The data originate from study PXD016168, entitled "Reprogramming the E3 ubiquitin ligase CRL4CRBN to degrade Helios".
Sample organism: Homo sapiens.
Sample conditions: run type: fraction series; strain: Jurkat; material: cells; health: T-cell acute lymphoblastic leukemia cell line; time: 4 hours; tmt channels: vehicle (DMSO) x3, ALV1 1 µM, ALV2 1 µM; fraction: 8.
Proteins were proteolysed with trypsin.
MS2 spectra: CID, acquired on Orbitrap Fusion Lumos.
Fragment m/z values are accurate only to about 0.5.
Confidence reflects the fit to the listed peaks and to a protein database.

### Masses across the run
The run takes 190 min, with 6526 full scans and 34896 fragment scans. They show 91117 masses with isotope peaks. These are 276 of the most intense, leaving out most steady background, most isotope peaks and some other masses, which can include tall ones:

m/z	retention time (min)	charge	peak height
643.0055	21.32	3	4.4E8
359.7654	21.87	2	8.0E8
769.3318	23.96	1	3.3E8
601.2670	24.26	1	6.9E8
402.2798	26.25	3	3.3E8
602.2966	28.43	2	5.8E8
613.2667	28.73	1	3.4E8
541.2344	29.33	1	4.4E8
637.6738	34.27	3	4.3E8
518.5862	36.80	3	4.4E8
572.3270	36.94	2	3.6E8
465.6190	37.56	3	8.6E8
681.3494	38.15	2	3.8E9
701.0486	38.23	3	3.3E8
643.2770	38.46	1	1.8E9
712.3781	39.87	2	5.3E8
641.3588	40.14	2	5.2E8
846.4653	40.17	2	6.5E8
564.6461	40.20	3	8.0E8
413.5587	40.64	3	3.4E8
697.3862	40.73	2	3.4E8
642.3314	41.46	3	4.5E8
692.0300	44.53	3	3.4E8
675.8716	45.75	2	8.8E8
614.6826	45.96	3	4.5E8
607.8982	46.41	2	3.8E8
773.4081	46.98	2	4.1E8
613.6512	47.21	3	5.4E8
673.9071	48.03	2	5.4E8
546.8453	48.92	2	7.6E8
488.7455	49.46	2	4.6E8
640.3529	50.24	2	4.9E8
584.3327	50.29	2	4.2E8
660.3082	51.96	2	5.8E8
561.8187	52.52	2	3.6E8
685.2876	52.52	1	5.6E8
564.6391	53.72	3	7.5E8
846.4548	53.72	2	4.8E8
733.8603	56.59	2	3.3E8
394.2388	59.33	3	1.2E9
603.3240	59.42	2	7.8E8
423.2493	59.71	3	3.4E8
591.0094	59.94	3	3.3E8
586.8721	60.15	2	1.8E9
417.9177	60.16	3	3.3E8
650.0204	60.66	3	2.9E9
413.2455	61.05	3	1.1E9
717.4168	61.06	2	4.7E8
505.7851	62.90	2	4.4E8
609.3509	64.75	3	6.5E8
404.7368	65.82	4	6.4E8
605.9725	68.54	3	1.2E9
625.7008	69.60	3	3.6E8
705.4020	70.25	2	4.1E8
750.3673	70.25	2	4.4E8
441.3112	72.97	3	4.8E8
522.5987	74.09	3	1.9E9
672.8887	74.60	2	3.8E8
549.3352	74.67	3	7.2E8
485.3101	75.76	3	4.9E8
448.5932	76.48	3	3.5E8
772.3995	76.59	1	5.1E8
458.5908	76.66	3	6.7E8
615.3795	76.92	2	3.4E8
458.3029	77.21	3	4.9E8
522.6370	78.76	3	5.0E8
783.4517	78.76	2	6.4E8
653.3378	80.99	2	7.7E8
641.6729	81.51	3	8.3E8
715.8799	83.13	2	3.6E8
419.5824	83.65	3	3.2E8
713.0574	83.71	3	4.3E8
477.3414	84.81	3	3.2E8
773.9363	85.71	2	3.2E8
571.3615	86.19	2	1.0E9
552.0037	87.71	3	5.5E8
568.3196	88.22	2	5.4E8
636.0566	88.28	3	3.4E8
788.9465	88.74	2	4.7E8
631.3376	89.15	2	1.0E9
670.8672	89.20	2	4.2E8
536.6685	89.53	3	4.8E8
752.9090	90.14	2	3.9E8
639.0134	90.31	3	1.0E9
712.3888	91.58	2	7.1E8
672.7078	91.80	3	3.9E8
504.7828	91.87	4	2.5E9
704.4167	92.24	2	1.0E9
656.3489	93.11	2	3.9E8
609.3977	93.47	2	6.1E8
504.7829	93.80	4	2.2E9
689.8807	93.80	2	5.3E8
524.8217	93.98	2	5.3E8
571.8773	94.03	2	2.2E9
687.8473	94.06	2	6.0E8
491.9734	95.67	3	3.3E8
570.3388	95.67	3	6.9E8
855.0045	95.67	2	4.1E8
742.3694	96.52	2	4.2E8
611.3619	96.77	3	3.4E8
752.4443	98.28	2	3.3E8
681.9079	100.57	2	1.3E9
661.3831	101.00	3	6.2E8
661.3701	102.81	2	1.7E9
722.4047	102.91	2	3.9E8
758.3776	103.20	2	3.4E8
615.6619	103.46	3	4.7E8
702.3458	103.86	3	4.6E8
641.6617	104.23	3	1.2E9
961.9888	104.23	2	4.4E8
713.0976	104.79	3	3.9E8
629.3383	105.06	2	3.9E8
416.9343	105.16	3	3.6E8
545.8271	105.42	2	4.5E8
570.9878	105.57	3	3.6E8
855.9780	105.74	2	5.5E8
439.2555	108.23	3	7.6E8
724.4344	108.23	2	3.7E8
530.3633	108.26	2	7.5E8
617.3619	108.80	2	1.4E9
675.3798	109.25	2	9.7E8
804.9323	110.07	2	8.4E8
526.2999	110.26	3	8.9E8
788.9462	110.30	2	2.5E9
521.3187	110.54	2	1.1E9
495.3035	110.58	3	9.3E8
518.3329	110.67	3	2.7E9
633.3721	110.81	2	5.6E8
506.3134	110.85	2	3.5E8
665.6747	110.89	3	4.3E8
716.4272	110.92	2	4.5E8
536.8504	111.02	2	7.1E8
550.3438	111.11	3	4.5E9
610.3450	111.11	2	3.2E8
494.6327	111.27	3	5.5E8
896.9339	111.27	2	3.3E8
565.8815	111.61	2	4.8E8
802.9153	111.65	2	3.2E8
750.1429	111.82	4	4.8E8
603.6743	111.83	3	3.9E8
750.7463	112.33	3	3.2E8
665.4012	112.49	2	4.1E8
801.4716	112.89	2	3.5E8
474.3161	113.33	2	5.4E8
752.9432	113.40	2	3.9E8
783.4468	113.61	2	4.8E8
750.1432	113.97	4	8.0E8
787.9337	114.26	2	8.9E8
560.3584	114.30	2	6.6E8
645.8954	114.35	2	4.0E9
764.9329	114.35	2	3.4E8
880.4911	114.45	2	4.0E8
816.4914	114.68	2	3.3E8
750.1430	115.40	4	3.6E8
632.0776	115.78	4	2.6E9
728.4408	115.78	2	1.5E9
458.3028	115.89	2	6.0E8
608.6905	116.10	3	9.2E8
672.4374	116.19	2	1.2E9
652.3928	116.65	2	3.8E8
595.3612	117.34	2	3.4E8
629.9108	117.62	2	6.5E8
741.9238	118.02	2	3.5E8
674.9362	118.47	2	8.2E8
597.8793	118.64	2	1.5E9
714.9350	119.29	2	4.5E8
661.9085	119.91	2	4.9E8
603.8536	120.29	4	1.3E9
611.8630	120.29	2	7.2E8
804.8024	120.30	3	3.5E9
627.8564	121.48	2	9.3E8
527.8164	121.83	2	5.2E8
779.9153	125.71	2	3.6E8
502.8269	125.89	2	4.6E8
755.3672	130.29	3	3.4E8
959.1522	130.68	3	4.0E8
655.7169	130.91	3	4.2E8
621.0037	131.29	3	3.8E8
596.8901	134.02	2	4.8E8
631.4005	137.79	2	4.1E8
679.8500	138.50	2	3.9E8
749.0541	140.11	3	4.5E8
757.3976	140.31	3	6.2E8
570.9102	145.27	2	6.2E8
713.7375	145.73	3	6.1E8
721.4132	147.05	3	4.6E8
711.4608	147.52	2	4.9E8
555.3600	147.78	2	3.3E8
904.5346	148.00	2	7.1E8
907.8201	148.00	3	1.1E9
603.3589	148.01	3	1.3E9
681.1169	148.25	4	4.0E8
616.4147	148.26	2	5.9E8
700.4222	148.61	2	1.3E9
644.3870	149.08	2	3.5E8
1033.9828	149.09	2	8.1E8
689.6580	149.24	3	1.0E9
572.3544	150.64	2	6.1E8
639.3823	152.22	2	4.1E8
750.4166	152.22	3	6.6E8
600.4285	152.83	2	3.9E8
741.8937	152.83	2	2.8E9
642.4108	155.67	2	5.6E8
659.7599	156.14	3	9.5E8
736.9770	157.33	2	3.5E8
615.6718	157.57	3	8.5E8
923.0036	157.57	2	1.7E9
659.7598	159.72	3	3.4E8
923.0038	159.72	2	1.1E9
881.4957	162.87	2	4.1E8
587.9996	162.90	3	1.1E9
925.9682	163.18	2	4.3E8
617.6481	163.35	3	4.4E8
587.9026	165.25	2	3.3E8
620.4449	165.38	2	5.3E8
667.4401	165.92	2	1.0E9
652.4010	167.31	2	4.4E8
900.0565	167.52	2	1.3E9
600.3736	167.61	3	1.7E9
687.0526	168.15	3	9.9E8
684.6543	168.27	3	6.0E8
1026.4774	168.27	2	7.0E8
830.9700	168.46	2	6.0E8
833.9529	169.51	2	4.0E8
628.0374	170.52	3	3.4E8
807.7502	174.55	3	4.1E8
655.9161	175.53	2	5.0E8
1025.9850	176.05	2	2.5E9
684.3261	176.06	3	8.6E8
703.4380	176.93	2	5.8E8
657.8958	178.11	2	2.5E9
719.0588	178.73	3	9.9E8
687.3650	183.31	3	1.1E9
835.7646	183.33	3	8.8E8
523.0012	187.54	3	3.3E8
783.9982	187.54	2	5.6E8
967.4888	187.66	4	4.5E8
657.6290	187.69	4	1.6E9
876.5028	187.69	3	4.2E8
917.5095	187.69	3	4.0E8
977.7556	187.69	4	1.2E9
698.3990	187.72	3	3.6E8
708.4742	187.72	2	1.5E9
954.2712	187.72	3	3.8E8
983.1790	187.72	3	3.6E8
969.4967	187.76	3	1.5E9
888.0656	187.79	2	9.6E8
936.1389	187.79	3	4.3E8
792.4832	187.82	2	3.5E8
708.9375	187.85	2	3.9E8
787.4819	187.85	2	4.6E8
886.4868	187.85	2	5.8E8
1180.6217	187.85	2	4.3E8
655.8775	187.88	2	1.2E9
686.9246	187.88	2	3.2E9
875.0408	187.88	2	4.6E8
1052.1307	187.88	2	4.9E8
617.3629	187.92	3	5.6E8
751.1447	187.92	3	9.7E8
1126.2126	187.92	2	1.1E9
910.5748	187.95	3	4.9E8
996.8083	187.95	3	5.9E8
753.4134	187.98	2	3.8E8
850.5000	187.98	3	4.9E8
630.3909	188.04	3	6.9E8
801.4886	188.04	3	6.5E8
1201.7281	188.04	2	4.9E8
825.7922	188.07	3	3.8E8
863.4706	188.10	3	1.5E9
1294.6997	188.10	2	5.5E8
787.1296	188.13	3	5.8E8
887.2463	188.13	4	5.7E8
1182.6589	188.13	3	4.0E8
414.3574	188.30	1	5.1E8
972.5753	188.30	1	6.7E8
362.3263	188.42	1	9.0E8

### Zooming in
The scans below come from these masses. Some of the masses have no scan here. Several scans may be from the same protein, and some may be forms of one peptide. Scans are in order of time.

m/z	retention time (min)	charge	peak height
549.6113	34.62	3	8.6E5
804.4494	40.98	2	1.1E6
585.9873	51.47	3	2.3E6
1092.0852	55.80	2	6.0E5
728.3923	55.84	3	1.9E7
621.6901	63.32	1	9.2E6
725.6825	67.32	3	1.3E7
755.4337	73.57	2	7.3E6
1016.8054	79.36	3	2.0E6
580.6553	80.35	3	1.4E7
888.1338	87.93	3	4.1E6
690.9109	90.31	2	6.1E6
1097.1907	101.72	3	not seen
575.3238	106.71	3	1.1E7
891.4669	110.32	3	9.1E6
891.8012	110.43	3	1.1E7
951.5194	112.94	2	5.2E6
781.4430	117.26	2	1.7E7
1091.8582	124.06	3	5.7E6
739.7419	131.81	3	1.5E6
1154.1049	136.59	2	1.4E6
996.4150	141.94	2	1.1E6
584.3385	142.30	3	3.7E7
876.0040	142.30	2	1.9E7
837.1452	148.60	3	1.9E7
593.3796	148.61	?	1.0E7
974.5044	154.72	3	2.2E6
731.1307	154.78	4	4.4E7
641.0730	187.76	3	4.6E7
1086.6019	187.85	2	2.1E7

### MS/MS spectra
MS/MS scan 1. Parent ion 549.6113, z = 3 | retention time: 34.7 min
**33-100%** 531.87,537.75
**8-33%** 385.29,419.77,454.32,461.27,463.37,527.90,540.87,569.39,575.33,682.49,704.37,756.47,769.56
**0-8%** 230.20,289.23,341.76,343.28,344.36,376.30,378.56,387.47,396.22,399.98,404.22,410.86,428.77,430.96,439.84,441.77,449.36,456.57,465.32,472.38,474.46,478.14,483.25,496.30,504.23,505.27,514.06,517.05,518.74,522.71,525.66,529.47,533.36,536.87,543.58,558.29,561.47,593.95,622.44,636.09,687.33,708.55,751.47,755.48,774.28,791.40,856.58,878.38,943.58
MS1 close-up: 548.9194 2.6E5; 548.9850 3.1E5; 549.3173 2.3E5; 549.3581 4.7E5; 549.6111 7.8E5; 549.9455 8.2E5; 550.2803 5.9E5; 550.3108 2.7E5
Assigned peaks: 289.23 is y3 | 404.22 is y4 | 461.27 is y5 | 575.33 is y6 | 704.37 is y7 | 791.40 is y8 | 396.22 is y8^2 | 878.38 is y9 | 439.84 is y9^2 | 483.25 is y10^2 | 569.39 is b3 | 682.49 is b4 | 769.56 is b5 | 385.29 is b5^2 | 856.58 is b6 | 943.58 is b7 | 472.38 is b7^2 | 536.87 is b8^2 | 558.29 is y6-NH3 | 751.47 is b5-H2O | 463.37 is b7-H2O^2 | 527.90 is b8-H2O^2
Match: (tmt)-EPLLSSSENGN(deam)GGR [0.98]
From: Rho guanine nucleotide exchange factor 1 (ARHGEF1, Q92888)

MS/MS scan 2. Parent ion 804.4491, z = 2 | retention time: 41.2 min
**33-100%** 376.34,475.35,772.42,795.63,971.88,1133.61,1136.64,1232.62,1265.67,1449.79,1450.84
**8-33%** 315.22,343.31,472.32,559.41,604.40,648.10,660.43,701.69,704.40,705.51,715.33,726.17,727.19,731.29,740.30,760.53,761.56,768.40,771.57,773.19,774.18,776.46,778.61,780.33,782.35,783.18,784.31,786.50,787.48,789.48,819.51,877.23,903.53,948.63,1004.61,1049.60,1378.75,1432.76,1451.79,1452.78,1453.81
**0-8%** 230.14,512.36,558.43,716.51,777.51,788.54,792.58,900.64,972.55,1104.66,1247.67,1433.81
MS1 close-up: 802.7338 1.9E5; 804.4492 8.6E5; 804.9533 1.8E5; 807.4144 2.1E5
Assigned peaks: 376.34 is y1 | 475.35 is y2 | 604.40 is y3 | 705.51 is y4 | 819.51 is y5 | 948.63 is y6 | 1049.60 is y7 | 1136.64 is y8 | 1265.67 is y9 | 343.31 is b1 | 472.32 is b2 | 559.41 is b3 | 660.43 is b4 | 789.48 is b5 | 903.53 is b6 | 1004.61 is b7 | 1133.61 is b8 | 1232.62 is b9 | 1247.67 is y9-H2O | 315.22 is a1 | 795.63 is precursor-H2O^2
Match: (tmt)-LESTENTEVK(tmt) [0.99]
From: Zinc finger protein 292 (ZNF292, O60281)

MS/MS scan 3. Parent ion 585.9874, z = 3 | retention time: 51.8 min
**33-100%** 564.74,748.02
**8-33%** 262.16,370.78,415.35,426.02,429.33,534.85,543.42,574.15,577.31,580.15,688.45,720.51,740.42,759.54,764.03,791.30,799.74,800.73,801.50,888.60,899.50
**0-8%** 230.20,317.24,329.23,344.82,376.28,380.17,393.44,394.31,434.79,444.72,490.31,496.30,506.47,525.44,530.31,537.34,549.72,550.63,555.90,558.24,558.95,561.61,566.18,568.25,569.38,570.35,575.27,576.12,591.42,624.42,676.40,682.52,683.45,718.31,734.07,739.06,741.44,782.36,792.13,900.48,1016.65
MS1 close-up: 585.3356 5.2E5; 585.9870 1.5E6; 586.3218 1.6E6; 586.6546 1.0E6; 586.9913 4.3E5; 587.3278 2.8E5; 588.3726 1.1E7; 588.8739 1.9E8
Assigned peaks: 530.31 is y4 | 740.42 is y6 | 370.78 is y6^2 | 434.79 is y7^2 | 534.85 is y9^2 | 490.31 is b2 | 688.45 is b4 | 759.54 is b5 | 888.60 is b6 | 1016.65 is b7 | 791.30 is b12^2 | 580.15 is precursor-H2O^3
Match: (tmt)-M(ox)LVVAEQPLHAM(ox)R [0.99]
From: E3 ubiquitin-protein ligase UBR5 (UBR5, O95071)

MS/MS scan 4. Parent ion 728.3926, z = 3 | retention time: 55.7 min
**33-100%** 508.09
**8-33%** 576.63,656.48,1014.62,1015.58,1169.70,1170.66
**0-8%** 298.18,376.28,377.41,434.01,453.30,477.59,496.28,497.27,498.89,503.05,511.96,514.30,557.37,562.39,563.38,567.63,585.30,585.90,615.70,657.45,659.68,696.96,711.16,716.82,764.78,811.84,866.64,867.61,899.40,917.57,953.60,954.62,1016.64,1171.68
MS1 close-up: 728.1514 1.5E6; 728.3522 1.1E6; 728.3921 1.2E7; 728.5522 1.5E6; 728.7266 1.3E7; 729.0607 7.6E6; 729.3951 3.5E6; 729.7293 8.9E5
Assigned peaks: 562.39 is y3 | 1014.62 is y7 | 508.09 is y7^2 | 659.68 is y10^2 | 764.78 is y12^2 | 557.37 is b3 | 656.48 is b4 | 866.64 is b6 | 953.60 is b7 | 1169.70 is b9 | 576.63 is b9-H2O^2 | 563.38 is y3 M+1 | 657.45 is b4 M+1
Match: (tmt)-QAQVPISSEPPEEGEK(tmt) [0.99]
From: Isoform 3 of KAT8 regulatory NSL complex subunit 3 (KANSL3, Q9P2N6-3) (or a close relative)

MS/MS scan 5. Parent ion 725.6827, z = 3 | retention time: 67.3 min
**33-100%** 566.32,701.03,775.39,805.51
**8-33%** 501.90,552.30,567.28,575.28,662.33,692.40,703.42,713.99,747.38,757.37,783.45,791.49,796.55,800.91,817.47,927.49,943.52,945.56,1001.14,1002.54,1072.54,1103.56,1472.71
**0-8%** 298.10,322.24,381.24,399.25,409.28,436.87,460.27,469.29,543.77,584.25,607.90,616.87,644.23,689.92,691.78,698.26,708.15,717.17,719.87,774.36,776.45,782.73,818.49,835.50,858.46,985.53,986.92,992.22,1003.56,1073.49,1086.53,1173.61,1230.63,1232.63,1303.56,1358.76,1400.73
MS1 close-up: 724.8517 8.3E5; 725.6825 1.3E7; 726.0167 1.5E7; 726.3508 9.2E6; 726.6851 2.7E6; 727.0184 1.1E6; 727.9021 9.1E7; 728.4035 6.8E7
Assigned peaks: 322.24 is y2 | 469.29 is y3 | 566.32 is y4 | 703.42 is y5 | 817.47 is y6 | 409.28 is y6^2 | 945.56 is y7 | 1002.54 is y8 | 501.90 is y8^2 | 1103.56 is y9 | 552.30 is y9^2 | 1232.63 is y10 | 616.87 is y10^2 | 1303.56 is y11 | 1400.73 is y12 | 701.03 is y12^2 | 800.91 is y14^2 | 858.46 is y15^2 | 460.27 is b2 | 575.28 is b3 | 662.33 is b4 | 775.39 is b5 | 943.52 is b7 | 1072.54 is b8 | 1173.61 is b9 | 1230.63 is b10 | 1358.76 is b11 | 1472.71 is b12 | 805.51 is b13^2 | 1001.14 is b16^2 | 985.53 is y8-NH3 | 1086.53 is y9-NH3 | 796.55 is b13-H2O^2 | 747.38 is a5 | 757.37 is y13^2 or b5-H2O | 927.49 is b15^2 or y7-H2O | 567.28 is y4 M+1 | 776.45 is b5 M+1 | 818.49 is y6 M+1 | 1003.56 is y8 M+1 | 1073.49 is b8 M+1
Match: (tmt)-DDDSLPAETGQNHPFFR [0.99]
From: E3 ubiquitin-protein ligase UBR5 (UBR5, O95071)

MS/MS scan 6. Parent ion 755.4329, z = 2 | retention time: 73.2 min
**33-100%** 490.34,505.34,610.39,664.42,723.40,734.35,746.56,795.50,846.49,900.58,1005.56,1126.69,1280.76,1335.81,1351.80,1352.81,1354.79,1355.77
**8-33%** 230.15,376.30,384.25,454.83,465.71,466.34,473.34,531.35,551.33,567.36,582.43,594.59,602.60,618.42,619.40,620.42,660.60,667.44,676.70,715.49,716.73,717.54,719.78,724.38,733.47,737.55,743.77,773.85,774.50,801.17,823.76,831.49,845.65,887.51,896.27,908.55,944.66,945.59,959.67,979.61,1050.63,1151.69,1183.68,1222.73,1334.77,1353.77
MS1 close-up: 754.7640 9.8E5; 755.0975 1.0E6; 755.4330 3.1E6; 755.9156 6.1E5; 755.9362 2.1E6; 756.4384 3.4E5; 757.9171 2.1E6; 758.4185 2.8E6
Assigned peaks: 531.35 is y5 | 715.49 is y7 | 900.58 is y9 | 1126.69 is y11 | 1183.68 is y12 | 384.25 is b2 | 610.39 is b4 | 667.44 is b5 | 795.50 is b6 | 908.55 is b7 | 979.61 is b8 | 1050.63 is b9 | 1151.69 is b10 | 1222.73 is b11 | 1335.81 is b12 | 582.43 is a4 | 746.56 is precursor-H2O^2
Match: (tmt)-PGPEGQLAATALR [0.99]
From: Rho guanine nucleotide exchange factor 1 (ARHGEF1, Q92888)

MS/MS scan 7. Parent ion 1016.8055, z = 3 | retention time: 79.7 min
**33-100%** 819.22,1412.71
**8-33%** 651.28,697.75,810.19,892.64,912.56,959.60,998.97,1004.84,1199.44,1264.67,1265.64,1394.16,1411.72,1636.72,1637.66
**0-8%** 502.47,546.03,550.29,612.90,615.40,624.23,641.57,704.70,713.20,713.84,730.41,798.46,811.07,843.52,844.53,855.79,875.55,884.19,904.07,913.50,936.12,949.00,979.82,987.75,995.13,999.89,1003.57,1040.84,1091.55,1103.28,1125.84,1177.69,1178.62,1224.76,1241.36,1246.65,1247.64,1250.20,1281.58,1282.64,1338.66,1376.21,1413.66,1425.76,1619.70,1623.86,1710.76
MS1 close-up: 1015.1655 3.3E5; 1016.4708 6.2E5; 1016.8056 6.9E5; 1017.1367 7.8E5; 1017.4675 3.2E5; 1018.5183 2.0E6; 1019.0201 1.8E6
Assigned peaks: 550.29 is y5 | 651.28 is y6 | 798.46 is y7 | 912.56 is y8 | 612.90 is y11^2 | 1281.58 is y12 | 1338.66 is y13 | 1425.76 is y14 | 819.22 is y16^2 | 892.64 is y17^2 | 730.41 is b5 | 843.52 is b6 | 1003.57 is b7 | 1177.69 is b9 | 1264.67 is b10 | 1411.72 is b11 | 1623.86 is b13 | 1710.76 is b14 | 1004.84 is b18^2 | 1199.44 is b21^2 | 1250.20 is b22^2 | 1394.16 is b25^2 | 1619.70 is y16-H2O | 1246.65 is b10-H2O | 1247.64 is b10-NH3 | 875.55 is b15-H2O^2 | 904.07 is b16-H2O^2 | 913.50 is y8 M+1 | 1282.64 is y12 M+1
Match: (tmt)-TVENGLC(cam)SSSFPN(deam)SGGPSQNFTSNSSR [0.60]; else (tmt)-TVENGLC(cam)SSSFPNSGGPSQNFTSNSSR via the M+1 peak [0.20]; else (tmt)-TVEN(deam)GLC(cam)SSSFPNSGGPSQNFTSNSSR [0.10]
From: Zinc finger protein 292 (ZNF292, O60281)

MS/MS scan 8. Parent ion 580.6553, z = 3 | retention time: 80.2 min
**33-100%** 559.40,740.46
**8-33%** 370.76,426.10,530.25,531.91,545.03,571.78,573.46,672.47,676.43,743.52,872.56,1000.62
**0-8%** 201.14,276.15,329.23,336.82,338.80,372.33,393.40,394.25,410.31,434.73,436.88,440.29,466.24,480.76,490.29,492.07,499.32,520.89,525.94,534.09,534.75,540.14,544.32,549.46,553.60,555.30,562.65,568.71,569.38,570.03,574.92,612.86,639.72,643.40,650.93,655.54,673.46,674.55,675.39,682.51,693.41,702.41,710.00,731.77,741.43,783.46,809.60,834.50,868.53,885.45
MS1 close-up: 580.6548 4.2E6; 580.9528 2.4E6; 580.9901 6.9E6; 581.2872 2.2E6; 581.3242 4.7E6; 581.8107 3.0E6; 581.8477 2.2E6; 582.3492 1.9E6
Against scan 3, the neutral mass is about 16.00 Da lighter. Shared peaks include scan 3's y4, y6, y6^2 and y7^2. Moved by the same mass, divided by the ion's charge: scan 3's b4 to 672.47, b5 to 743.52, b6 to 872.56, b7 to 1000.62, b12^2 to 783.46.
Assigned peaks: 530.25 is y4 | 643.40 is y5 | 740.46 is y6 | 370.76 is y6^2 | 868.53 is y7 | 434.73 is y7^2 | 499.32 is y8^2 | 573.46 is b3 | 672.47 is b4 | 743.52 is b5 | 872.56 is b6 | 1000.62 is b7 | 674.55 is b10^2 | 710.00 is b11^2 | 783.46 is b12^2 | 673.46 is b4 M+1 | 741.43 is y6 M+1
Match: (tmt)-MLVVAEQPLHAM(ox)R [0.99]
From: E3 ubiquitin-protein ligase UBR5 (UBR5, O95071)

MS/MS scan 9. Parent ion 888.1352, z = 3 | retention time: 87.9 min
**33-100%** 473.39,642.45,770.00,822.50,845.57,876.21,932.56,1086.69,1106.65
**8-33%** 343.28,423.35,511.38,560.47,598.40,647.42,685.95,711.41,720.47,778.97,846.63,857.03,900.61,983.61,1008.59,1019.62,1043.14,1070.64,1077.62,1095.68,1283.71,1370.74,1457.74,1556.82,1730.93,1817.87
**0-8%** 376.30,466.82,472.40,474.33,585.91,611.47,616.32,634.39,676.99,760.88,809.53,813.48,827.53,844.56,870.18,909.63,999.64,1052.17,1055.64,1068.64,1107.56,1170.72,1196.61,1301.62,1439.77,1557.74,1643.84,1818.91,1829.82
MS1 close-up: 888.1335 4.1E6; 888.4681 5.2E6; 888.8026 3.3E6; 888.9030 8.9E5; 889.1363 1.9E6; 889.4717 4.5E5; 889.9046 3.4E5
Assigned peaks: 376.30 is y1 | 473.39 is y2 | 560.47 is y3 | 647.42 is y4 | 845.57 is y6 | 932.56 is y7 | 466.82 is y7^2 | 1019.62 is y8 | 1106.65 is y9 | 343.28 is b1 | 511.38 is b3 | 598.40 is b4 | 1055.64 is b9 | 1170.72 is b10 | 585.91 is b10^2 | 1283.71 is b11 | 642.45 is b11^2 | 1370.74 is b12 | 685.95 is b12^2 | 1457.74 is b13 | 1556.82 is b14 | 778.97 is b14^2 | 1643.84 is b15 | 822.50 is b15^2 | 1730.93 is b16 | 1817.87 is b17 | 909.63 is b17^2 | 1008.59 is b19^2 | 1052.17 is b20^2 | 1095.68 is b21^2 | 827.53 is y6-H2O | 676.99 is b12-H2O^2 | 1439.77 is b13-H2O | 720.47 is b13-H2O^2 | 770.00 is b14-H2O^2 | 813.48 is b15-H2O^2 | 857.03 is b16-H2O^2 | 900.61 is b17-H2O^2 | 999.64 is b19-H2O^2 | 1043.14 is b20-H2O^2 | 1086.69 is b21-H2O^2 | 423.35 is y6^2 or b2-NH3 | 474.33 is y2 M+1 | 846.63 is y6 M+1 | 1107.56 is y9 M+1 | 1557.74 is b14 M+1 | 1818.91 is b17 M+1
Match: (tmt)-LPASPSGSEDLSSVSSSPTSSPK(tmt) [0.99]
From: Isoform 3 of KAT8 regulatory NSL complex subunit 3 (KANSL3, Q9P2N6-3) (or a close relative)

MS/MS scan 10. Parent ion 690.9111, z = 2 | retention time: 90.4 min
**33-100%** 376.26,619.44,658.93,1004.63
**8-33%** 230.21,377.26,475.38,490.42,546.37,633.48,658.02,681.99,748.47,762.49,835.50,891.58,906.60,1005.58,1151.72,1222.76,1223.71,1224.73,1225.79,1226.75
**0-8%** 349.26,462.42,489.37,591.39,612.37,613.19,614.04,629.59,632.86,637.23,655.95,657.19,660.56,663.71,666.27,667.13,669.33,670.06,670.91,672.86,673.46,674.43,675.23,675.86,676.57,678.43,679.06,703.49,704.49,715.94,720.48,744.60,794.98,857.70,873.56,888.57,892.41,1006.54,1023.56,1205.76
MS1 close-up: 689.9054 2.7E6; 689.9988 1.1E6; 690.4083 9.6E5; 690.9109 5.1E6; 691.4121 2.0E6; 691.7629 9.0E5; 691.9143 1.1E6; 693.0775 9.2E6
Assigned peaks: 376.26 is y1 | 475.38 is y2 | 546.37 is y3 | 633.48 is y4 | 762.49 is y5 | 891.58 is y6 | 1004.63 is y7 | 377.26 is b1 | 490.42 is b2 | 619.44 is b3 | 748.47 is b4 | 835.50 is b5 | 906.60 is b6 | 873.56 is y6-H2O | 888.57 is b6-H2O | 349.26 is a1 | 462.42 is a2 | 591.39 is a3 | 720.48 is a4 | 681.99 is precursor-H2O^2 | 892.41 is y6 M+1
Match: (tmt)-FLEESAVK(tmt) [0.99]
From: Zinc finger protein 292 (ZNF292, O60281)

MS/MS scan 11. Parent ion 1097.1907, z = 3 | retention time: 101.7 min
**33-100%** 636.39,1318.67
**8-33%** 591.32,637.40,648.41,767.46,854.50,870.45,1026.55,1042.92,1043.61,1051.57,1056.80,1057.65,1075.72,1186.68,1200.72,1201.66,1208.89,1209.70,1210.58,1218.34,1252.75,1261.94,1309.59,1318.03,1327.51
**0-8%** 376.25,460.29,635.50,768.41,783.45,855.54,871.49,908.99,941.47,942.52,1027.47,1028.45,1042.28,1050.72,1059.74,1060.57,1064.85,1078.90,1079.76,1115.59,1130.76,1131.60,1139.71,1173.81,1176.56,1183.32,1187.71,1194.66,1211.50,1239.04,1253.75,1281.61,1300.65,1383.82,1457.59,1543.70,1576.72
Assigned peaks: 376.25 is y1 | 636.39 is y3 | 783.45 is y4 | 870.45 is y5 | 941.47 is y6 | 1115.59 is y8 | 1186.68 is y9 | 460.29 is b2 | 591.32 is b3 | 648.41 is b4 | 1026.55 is b8 | 1194.66 is b10 | 1327.51 is b25^2 | 1176.56 is b10-H2O | 1042.92 is b19-H2O^2 | 1318.03 is b25-H2O^2 | 637.40 is y3 M+1 | 871.49 is y5 M+1 | 1027.47 is b8 M+1 | 1187.71 is y9 M+1
Match: (tmt)-TEMGPPPSPASTC(cam)SDASSIASSASM(ox)PYK(tmt) via the M+1 peak [0.99]
From: E3 ubiquitin-protein ligase UBR5 (UBR5, O95071)

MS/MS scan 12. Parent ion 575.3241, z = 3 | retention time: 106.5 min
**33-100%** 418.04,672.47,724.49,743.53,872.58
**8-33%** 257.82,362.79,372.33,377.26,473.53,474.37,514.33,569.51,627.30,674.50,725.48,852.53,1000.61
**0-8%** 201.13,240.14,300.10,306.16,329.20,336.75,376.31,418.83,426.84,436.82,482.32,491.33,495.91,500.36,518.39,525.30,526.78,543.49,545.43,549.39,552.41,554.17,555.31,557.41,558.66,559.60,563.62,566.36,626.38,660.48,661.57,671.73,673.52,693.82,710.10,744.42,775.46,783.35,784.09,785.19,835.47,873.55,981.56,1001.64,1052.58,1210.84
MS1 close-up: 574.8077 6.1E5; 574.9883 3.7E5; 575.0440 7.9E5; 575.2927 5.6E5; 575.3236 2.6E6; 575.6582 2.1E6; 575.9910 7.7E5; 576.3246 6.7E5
Against scan 8, this peptide measures about 15.99 Da lighter. The peaks in common include scan 8's b4, b5, b6, b7, b10^2 and b11^2. Shifted by that mass, divided by the ion's charge: scan 8's b12^2 to 775.46, y4 to 514.33, y5 to 627.30, y6 to 724.49, y6^2 to 362.79.
Assigned peaks: 306.16 is y2 | 377.26 is y3 | 514.33 is y4 | 257.82 is y4^2 | 627.30 is y5 | 724.49 is y6 | 362.79 is y6^2 | 852.53 is y7 | 426.84 is y7^2 | 981.56 is y8 | 491.33 is y8^2 | 1052.58 is y9 | 526.78 is y9^2 | 474.37 is b2 | 672.47 is b4 | 743.53 is b5 | 372.33 is b5^2 | 872.58 is b6 | 436.82 is b6^2 | 1000.61 is b7 | 549.39 is b8^2 | 1210.84 is b9 | 674.50 is b10^2 | 710.10 is b11^2 | 775.46 is b12^2 | 835.47 is y7-NH3 | 545.43 is a3 | 569.51 is precursor-H2O^3 | 744.42 is b5 M+1 | 873.55 is b6 M+1 | 1001.64 is b7 M+1
Match: (tmt)-MLVVAEQPLHAMR [0.99]
From: E3 ubiquitin-protein ligase UBR5 (UBR5, O95071)

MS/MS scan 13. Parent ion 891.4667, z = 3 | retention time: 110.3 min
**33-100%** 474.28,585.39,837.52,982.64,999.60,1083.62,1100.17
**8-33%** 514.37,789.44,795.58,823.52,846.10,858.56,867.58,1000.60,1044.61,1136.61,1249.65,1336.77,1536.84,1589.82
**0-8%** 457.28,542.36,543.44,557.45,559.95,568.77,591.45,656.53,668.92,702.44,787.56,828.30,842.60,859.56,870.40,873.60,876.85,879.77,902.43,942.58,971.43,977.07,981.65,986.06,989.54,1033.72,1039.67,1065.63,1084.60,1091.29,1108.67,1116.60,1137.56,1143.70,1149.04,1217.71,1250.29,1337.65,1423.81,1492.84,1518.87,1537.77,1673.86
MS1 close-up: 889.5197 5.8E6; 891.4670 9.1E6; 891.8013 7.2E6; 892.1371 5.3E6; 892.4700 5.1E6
Assigned peaks: 474.28 is y4 | 702.44 is y6 | 789.44 is y7 | 902.43 is y8 | 999.60 is y9 | 1136.61 is y10 | 1492.84 is y14 | 1589.82 is y15 | 795.58 is y15^2 | 846.10 is y16^2 | 1044.61 is y20^2 | 1108.67 is y22^2 | 514.37 is b3 | 585.39 is b4 | 867.58 is b7 | 982.64 is b8 | 1083.62 is b9 | 1423.81 is b13 | 1536.84 is b14 | 837.52 is b15^2 | 942.58 is b17^2 | 986.06 is b18^2 | 1100.17 is b20^2 | 1143.70 is b21^2 | 981.65 is y9-H2O | 1065.63 is b9-H2O | 1518.87 is b14-H2O | 977.07 is b18-H2O^2 | 1033.72 is b19-H2O^2 | 557.45 is a4 | 1249.65 is y11 or b23^2 | 1336.77 is y12 or b12 | 1000.60 is y9 M+1 | 1084.60 is b9 M+1 | 1137.56 is y10 M+1 | 1537.77 is b14 M+1
Match: (tmt)-NIGAPGQDTPGVSLHPLSLDSPDR [0.99]
From: Rho guanine nucleotide exchange factor 1 (ARHGEF1, Q92888)

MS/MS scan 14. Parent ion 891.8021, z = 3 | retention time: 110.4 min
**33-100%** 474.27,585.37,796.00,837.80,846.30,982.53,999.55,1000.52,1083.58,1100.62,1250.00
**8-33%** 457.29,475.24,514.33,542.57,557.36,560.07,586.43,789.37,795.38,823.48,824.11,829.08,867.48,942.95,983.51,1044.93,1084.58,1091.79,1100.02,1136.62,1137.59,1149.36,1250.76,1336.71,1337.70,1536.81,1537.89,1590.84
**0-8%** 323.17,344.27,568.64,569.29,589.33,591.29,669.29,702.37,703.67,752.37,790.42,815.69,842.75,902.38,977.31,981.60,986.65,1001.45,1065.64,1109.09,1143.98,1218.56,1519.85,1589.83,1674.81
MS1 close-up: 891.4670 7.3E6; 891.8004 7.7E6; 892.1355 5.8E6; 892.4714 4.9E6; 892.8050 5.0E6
Assigned peaks: 474.27 is y4 | 589.33 is y5 | 702.37 is y6 | 789.37 is y7 | 902.38 is y8 | 999.55 is y9 | 1136.62 is y10 | 1589.83 is y15 | 795.38 is y15^2 | 846.30 is y16^2 | 1044.93 is y20^2 | 344.27 is b1 | 457.29 is b2 | 514.33 is b3 | 585.37 is b4 | 867.48 is b7 | 982.53 is b8 | 1083.58 is b9 | 542.57 is b9^2 | 1536.81 is b14 | 837.80 is b15^2 | 942.95 is b17^2 | 1250.00 is b23^2 | 981.60 is y9-H2O | 1065.64 is b9-H2O | 1519.85 is b14-NH3 | 557.36 is a4 | 1336.71 is y12 or b12 | 475.24 is y4 M+1 | 586.43 is b4 M+1 | 790.42 is y7 M+1 | 983.51 is b8 M+1 | 1000.52 is y9 M+1 | 1084.58 is b9 M+1 | 1137.59 is y10 M+1
Match: (tmt)-NIGAPGQDTPGVSLHPLSLDSPDR via the M+1 peak [0.60]; else (tmt)-NIGAPGQ(deam)DTPGVSLHPLSLDSPDR [0.40]
From: Rho guanine nucleotide exchange factor 1 (ARHGEF1, Q92888)

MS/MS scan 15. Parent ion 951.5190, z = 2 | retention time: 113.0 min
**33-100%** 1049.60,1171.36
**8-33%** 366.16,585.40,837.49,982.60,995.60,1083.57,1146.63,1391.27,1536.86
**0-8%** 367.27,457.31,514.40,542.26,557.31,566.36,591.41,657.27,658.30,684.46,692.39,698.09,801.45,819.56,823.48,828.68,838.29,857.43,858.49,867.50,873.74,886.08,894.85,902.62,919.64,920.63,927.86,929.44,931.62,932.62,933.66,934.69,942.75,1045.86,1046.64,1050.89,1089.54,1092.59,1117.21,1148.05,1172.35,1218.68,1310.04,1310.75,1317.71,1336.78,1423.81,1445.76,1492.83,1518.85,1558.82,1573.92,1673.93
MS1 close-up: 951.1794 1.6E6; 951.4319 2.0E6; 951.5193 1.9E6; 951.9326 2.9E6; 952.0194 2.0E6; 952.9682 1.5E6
Relative to scan 13, the neutral mass is about 770.35 Da lighter. The peaks in common include scan 13's b3, b4, b7, b8, b9, b13, b14 and b15^2. Moved by the same mass: that scan's y10 to 366.16 (y3 here), y15 to 819.56 (y8 here).
Assigned peaks: 366.16 is y3 | 566.36 is y5 | 819.56 is y8 | 920.63 is y9 | 1317.71 is y13 | 1445.76 is y15 | 457.31 is b2 | 514.40 is b3 | 585.40 is b4 | 867.50 is b7 | 982.60 is b8 | 1083.57 is b9 | 1336.78 is b12 | 1423.81 is b13 | 1536.86 is b14 | 1673.93 is b15 | 837.49 is b15^2 | 801.45 is y8-H2O | 1146.63 is y11-NH3 | 1518.85 is b14-H2O | 367.27 is y3 M+1
Match: (tmt)-NIGAPGQDTPGVSLHPL [0.99]
From: Rho guanine nucleotide exchange factor 1 (ARHGEF1, Q92888)

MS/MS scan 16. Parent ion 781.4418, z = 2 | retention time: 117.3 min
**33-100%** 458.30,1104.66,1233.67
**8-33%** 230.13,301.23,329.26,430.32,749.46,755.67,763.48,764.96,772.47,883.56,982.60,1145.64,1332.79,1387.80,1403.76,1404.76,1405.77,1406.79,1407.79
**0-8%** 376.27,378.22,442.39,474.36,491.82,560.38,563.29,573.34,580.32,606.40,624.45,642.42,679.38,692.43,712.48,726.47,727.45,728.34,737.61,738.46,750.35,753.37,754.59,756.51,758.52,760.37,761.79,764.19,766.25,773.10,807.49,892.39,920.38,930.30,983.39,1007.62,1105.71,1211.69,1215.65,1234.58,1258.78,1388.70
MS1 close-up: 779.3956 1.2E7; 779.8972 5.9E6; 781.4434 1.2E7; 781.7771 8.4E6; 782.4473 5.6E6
Assigned peaks: 580.32 is y4 | 679.38 is y5 | 807.49 is y6 | 1007.62 is y8 | 1104.66 is y9 | 1233.67 is y10 | 329.26 is b1 | 458.30 is b2 | 642.42 is b4 | 883.56 is b6 | 982.60 is b7 | 1145.64 is b8 | 1258.78 is b9 | 1387.80 is b10 | 563.29 is y4-NH3 | 1215.65 is y10-H2O | 624.45 is b4-H2O | 737.61 is b5-H2O | 301.23 is a1 | 430.32 is a2 | 772.47 is precursor-H2O^2 | 1105.71 is y9 M+1 | 1234.58 is y10 M+1 | 1388.70 is b10 M+1
Match: (tmt)-VEPSIQVYLER [0.99]
From: Zinc finger protein 292 (ZNF292, O60281)

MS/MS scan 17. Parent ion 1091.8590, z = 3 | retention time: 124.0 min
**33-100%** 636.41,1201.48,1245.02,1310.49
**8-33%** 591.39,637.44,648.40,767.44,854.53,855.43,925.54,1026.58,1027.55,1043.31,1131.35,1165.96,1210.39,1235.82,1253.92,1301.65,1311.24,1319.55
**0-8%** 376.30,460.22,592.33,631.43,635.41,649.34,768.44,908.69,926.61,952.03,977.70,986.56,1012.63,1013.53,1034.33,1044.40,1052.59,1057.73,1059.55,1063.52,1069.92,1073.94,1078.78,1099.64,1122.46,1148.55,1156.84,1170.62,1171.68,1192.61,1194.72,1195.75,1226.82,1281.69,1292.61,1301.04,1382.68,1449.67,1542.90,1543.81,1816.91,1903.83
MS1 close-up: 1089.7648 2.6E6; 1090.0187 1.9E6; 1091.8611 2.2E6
Assigned peaks: 376.30 is y1 | 636.41 is y3 | 767.44 is y4 | 854.53 is y5 | 925.54 is y6 | 1012.63 is y7 | 1099.64 is y8 | 1170.62 is y9 | 460.22 is b2 | 591.39 is b3 | 648.40 is b4 | 1026.58 is b8 | 1194.72 is b10 | 1281.69 is b11 | 1382.68 is b12 | 1542.90 is b13 | 952.03 is b17^2 | 1131.35 is b21^2 | 1210.39 is b23^2 | 1253.92 is b24^2 | 1319.55 is b25^2 | 986.56 is b18-H2O^2 | 1043.31 is b19-H2O^2 | 1201.48 is b23-H2O^2 | 1245.02 is b24-H2O^2 | 1310.49 is b25-H2O^2 | 1165.96 is b22-H2O^2 or b22-NH3^2 | 592.33 is b3 M+1 | 637.44 is y3 M+1 | 649.34 is b4 M+1 | 768.44 is y4 M+1 | 855.43 is y5 M+1 | 926.61 is y6 M+1 | 1027.55 is b8 M+1 | 1171.68 is y9 M+1 | 1195.75 is b10 M+1 | 1543.81 is b13 M+1
Match: (tmt)-TEMGPPPSPASTC(cam)SDASSIASSASMPYK(tmt) via the M+1 peak [0.99]
From: E3 ubiquitin-protein ligase UBR5 (UBR5, O95071)

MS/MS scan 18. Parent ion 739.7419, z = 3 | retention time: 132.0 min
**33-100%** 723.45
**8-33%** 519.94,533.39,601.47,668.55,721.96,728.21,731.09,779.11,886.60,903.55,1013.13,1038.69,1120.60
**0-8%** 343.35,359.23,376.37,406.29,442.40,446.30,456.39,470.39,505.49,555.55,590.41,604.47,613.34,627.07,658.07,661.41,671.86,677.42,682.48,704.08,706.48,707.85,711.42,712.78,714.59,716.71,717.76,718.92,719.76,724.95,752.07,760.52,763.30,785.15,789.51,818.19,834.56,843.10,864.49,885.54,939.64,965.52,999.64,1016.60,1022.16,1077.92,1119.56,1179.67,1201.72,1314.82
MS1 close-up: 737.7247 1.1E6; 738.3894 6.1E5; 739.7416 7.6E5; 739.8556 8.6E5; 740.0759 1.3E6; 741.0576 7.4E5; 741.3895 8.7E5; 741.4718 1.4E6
Assigned peaks: 446.30 is y4 | 533.39 is y5 | 661.41 is y6 | 789.51 is y7 | 903.55 is y8 | 1016.60 is y9 | 1179.67 is y10 | 590.41 is y10^2 | 704.08 is y12^2 | 343.35 is b1 | 456.39 is b2 | 682.48 is b4 | 939.64 is b6 | 1038.69 is b7 | 519.94 is b7^2 | 1201.72 is b8 | 601.47 is b8^2 | 1314.82 is b9 | 658.07 is b9^2 | 779.11 is b11^2 | 843.10 is b12^2 | 886.60 is b13^2 | 1022.16 is b16^2 | 885.54 is y8-H2O | 999.64 is y9-NH3 | 1013.13 is b16-H2O^2
Match: (tmt)-LLPEEQVYLNQQSGTIR [0.99]
From: E3 ubiquitin-protein ligase UBR5 (UBR5, O95071)

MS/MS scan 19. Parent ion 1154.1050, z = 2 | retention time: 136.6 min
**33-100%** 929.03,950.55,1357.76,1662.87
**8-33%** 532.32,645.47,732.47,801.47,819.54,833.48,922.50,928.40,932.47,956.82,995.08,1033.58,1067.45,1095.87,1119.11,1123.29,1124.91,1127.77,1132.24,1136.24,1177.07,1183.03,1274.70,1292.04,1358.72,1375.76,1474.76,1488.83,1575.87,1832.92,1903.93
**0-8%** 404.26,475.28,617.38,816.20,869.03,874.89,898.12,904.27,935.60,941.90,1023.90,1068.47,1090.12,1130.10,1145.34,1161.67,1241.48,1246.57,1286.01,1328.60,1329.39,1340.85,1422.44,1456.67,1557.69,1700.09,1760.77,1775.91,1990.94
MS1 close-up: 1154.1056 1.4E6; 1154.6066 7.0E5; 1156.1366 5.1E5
Assigned peaks: 833.48 is y7 | 1033.58 is y9 | 1357.76 is y12 | 1488.83 is y13 | 1575.87 is y14 | 1662.87 is y15 | 1775.91 is y16 | 1832.92 is y17 | 1903.93 is y18 | 1990.94 is y19 | 404.26 is b2 | 475.28 is b3 | 532.32 is b4 | 645.47 is b5 | 732.47 is b6 | 819.54 is b7 | 950.55 is b8 | 1161.67 is b10 | 1274.70 is b11 | 1375.76 is b12 | 1474.76 is b13 | 1340.85 is y12-NH3 | 1557.69 is y14-H2O | 801.47 is b7-H2O | 1456.67 is b13-H2O | 617.38 is a5 | 922.50 is a8 | 932.47 is b8-H2O or y8 | 1145.34 is precursor-H2O^2
Match: (tmt)-SSAGISSMPNITVGTQVC(cam)LR [0.99]
From: E3 ubiquitin-protein ligase UBR5 (UBR5, O95071)

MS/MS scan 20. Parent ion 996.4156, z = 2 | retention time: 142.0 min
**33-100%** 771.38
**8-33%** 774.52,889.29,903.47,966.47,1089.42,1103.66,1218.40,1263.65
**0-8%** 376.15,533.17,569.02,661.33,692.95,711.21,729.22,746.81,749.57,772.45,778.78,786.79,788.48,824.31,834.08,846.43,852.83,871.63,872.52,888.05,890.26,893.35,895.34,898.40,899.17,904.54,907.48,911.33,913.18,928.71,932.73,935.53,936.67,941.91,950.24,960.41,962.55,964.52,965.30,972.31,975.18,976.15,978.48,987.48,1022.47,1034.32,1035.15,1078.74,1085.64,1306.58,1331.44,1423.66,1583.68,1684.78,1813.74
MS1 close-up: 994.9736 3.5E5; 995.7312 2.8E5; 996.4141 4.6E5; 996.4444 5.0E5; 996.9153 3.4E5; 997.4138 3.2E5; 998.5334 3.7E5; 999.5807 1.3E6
Assigned peaks: 729.22 is y5 | 889.29 is y6 | 1089.42 is y8 | 1218.40 is y9 | 1331.44 is y10 | 661.33 is b4 | 774.52 is b5 | 903.47 is b6 | 1103.66 is b8 | 1263.65 is b9 | 1423.66 is b10 | 1583.68 is b11 | 1684.78 is b12 | 1813.74 is b13 | 711.21 is y5-H2O | 1085.64 is b8-H2O | 890.26 is y6 M+1 | 904.54 is b6 M+1
Match: (tmt)-TC(cam)GLLESLC(cam)C(cam)C(cam)TEC(cam) [0.99]
From: E3 ubiquitin-protein ligase UBR5 (UBR5, O95071)

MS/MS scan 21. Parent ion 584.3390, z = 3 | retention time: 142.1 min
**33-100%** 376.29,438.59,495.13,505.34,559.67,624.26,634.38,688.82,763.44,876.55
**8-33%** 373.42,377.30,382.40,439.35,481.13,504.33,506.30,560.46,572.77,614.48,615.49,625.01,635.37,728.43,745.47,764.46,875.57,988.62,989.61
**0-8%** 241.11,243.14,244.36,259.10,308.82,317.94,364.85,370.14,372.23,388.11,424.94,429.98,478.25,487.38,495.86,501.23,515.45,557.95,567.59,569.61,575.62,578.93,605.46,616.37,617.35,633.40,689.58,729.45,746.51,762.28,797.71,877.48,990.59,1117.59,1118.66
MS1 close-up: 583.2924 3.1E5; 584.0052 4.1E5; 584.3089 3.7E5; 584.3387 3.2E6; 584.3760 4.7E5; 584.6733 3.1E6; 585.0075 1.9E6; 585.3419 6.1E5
Assigned peaks: 376.29 is y1 | 505.34 is y2 | 634.38 is y3 | 763.44 is y4 | 382.40 is y4^2 | 876.55 is y5 | 515.45 is b3 | 614.48 is b4 | 728.43 is b6 | 364.85 is b6^2 | 875.57 is b7 | 438.59 is b7^2 | 988.62 is b8 | 495.13 is b8^2 | 1117.59 is b9 | 559.67 is b9^2 | 624.26 is b10^2 | 688.82 is b11^2 | 745.47 is y4-H2O | 377.30 is y1 M+1 | 506.30 is y2 M+1 | 635.37 is y3 M+1 | 746.51 is y4-H2O M+1 | 877.48 is y5 M+1
Match: (tmt)-ALTVGGFIEEEK(tmt) [0.99]
From: RNA-binding protein 27 (RBM27, Q9P2N5)

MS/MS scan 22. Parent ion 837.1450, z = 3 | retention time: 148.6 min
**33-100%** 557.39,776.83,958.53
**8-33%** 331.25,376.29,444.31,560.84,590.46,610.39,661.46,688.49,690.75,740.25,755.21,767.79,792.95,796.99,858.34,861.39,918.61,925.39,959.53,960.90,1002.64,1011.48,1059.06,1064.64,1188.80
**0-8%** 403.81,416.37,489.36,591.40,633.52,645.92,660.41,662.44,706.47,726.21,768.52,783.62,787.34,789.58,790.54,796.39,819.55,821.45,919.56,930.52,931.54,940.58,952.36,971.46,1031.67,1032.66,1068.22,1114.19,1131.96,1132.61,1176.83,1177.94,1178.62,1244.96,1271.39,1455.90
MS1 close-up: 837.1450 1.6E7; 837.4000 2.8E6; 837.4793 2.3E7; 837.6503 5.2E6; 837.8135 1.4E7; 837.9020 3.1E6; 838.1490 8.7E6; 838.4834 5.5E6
Assigned peaks: 376.29 is y1 | 590.46 is y3 | 661.46 is y4 | 331.25 is y4^2 | 789.58 is y5 | 918.61 is y6 | 1031.67 is y7 | 1244.96 is y9 | 776.83 is y12^2 | 821.45 is b5 | 958.53 is b6 | 633.52 is b9^2 | 690.75 is b10^2 | 740.25 is b11^2 | 796.39 is b12^2 | 861.39 is b13^2 | 925.39 is b14^2 | 960.90 is b15^2 | 1011.48 is b16^2 | 940.58 is b6-H2O | 930.52 is a6 | 591.40 is y3 M+1 | 662.44 is y4 M+1 | 919.56 is y6 M+1 | 959.53 is b6 M+1
Match: (tmt)-YNLNSHPPLNVLEQATIK(tmt) [0.99]
From: E3 ubiquitin-protein ligase UBR5 (UBR5, O95071)

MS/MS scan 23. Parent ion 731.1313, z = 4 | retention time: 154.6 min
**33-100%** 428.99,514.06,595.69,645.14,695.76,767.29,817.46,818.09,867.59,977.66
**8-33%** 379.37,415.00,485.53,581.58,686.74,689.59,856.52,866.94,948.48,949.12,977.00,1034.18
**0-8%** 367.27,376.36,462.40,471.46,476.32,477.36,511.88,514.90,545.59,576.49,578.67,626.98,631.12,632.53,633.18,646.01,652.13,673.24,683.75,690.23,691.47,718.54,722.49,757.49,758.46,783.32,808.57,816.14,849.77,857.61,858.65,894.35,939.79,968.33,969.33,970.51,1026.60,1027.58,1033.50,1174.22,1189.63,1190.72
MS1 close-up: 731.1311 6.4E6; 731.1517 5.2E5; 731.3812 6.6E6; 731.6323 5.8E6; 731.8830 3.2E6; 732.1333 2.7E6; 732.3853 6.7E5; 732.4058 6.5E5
Assigned peaks: 376.36 is y1 | 477.36 is y2 | 576.49 is y3 | 718.54 is y10^2 | 767.29 is y11^2 | 817.46 is y12^2 | 866.94 is y13^2 | 948.48 is y14^2 | 977.00 is y15^2 | 1033.50 is y16^2 | 689.59 is y16^3 | 367.27 is b1 | 757.49 is b5 | 379.37 is b5^2 | 856.52 is b6 | 428.99 is b6^2 | 485.53 is b7^2 | 1026.60 is b8 | 514.06 is b8^2 | 1189.63 is b9 | 595.69 is b9^2 | 645.14 is b10^2 | 695.76 is b11^2 | 686.74 is b11-H2O^2 | 758.46 is b5 M+1 | 857.61 is b6 M+1 | 1027.58 is b8 M+1 | 1190.72 is b9 M+1
Match: (tmt)-HFAGDVLGYVTPWNSHGYDVTK(tmt) [0.99]
From: Chitinase domain-containing protein 1 (CHID1, Q9BWS9)

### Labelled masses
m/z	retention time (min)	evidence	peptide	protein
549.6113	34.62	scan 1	(tmt)-EPLLSSSENGN(deam)GGR	ARHGEF1
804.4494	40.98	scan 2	(tmt)-LESTENTEVK(tmt)	ZNF292
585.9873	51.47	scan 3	(tmt)-M(ox)LVVAEQPLHAM(ox)R	UBR5
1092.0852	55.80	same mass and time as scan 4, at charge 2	(tmt)-QAQVPISSEPPEEGEK(tmt)	KANSL3 (or a close relative)
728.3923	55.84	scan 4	(tmt)-QAQVPISSEPPEEGEK(tmt)	KANSL3 (or a close relative)
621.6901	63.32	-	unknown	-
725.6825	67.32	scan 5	(tmt)-DDDSLPAETGQNHPFFR	UBR5
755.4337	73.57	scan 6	(tmt)-PGPEGQLAATALR	ARHGEF1
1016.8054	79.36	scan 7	(tmt)-TVENGLC(cam)SSSFPN(deam)SGGPSQNFTSNSSR (uncertain)	ZNF292
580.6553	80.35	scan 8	(tmt)-MLVVAEQPLHAM(ox)R	UBR5
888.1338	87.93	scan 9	(tmt)-LPASPSGSEDLSSVSSSPTSSPK(tmt)	KANSL3 (or a close relative)
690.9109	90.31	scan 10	(tmt)-FLEESAVK(tmt)	ZNF292
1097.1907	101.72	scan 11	(tmt)-TEMGPPPSPASTC(cam)SDASSIASSASM(ox)PYK(tmt) via the M+1 peak	UBR5
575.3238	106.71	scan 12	(tmt)-MLVVAEQPLHAMR	UBR5
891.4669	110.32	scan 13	(tmt)-NIGAPGQDTPGVSLHPLSLDSPDR	ARHGEF1
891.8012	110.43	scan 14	(tmt)-NIGAPGQDTPGVSLHPLSLDSPDR via the M+1 peak (uncertain)	ARHGEF1
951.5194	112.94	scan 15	(tmt)-NIGAPGQDTPGVSLHPL	ARHGEF1
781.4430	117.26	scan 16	(tmt)-VEPSIQVYLER	ZNF292
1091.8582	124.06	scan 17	(tmt)-TEMGPPPSPASTC(cam)SDASSIASSASMPYK(tmt) via the M+1 peak	UBR5
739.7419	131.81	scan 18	(tmt)-LLPEEQVYLNQQSGTIR	UBR5
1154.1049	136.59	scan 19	(tmt)-SSAGISSMPNITVGTQVC(cam)LR	UBR5
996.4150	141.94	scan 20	(tmt)-TC(cam)GLLESLC(cam)C(cam)C(cam)TEC(cam)	UBR5
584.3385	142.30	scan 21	(tmt)-ALTVGGFIEEEK(tmt)	RBM27
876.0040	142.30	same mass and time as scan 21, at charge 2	(tmt)-ALTVGGFIEEEK(tmt)	RBM27
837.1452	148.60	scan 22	(tmt)-YNLNSHPPLNVLEQATIK(tmt)	UBR5
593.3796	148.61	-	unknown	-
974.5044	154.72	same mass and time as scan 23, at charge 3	(tmt)-HFAGDVLGYVTPWNSHGYDVTK(tmt)	CHID1
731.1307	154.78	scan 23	(tmt)-HFAGDVLGYVTPWNSHGYDVTK(tmt)	CHID1
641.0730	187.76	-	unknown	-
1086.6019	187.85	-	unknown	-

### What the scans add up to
- Scans 1, 6, 13, 14 and 15: 4 peptides of Rho guanine nucleotide exchange factor 1 (ARHGEF1, Q92888). These scans cover residues 313-336, 782-795 and 817-829 of its 912 residues.
- Scans 2, 7, 10 and 16: 4 peptides of Zinc finger protein 292 (ZNF292, O60281). These scans cover residues 306-316, 359-368, 1579-1605 and 2598-2605 of its 2723 residues.
- Scans 3, 5, 8, 11, 12, 17, 18, 19, 20 and 22: 7 peptides of E3 ubiquitin-protein ligase UBR5 (UBR5, O95071). These scans cover residues 32-49, 518-537, 605-632, 1198-1211, 1363-1379, 2008-2024 and 2643-2655 of its 2799 residues.
- Scans 4 and 9: 2 peptides of Isoform 3 of KAT8 regulatory NSL complex subunit 3 (KANSL3, Q9P2N6-3). These scans cover residues 520-542 and 578-593 of its 878 residues. Each could also come from a close relative.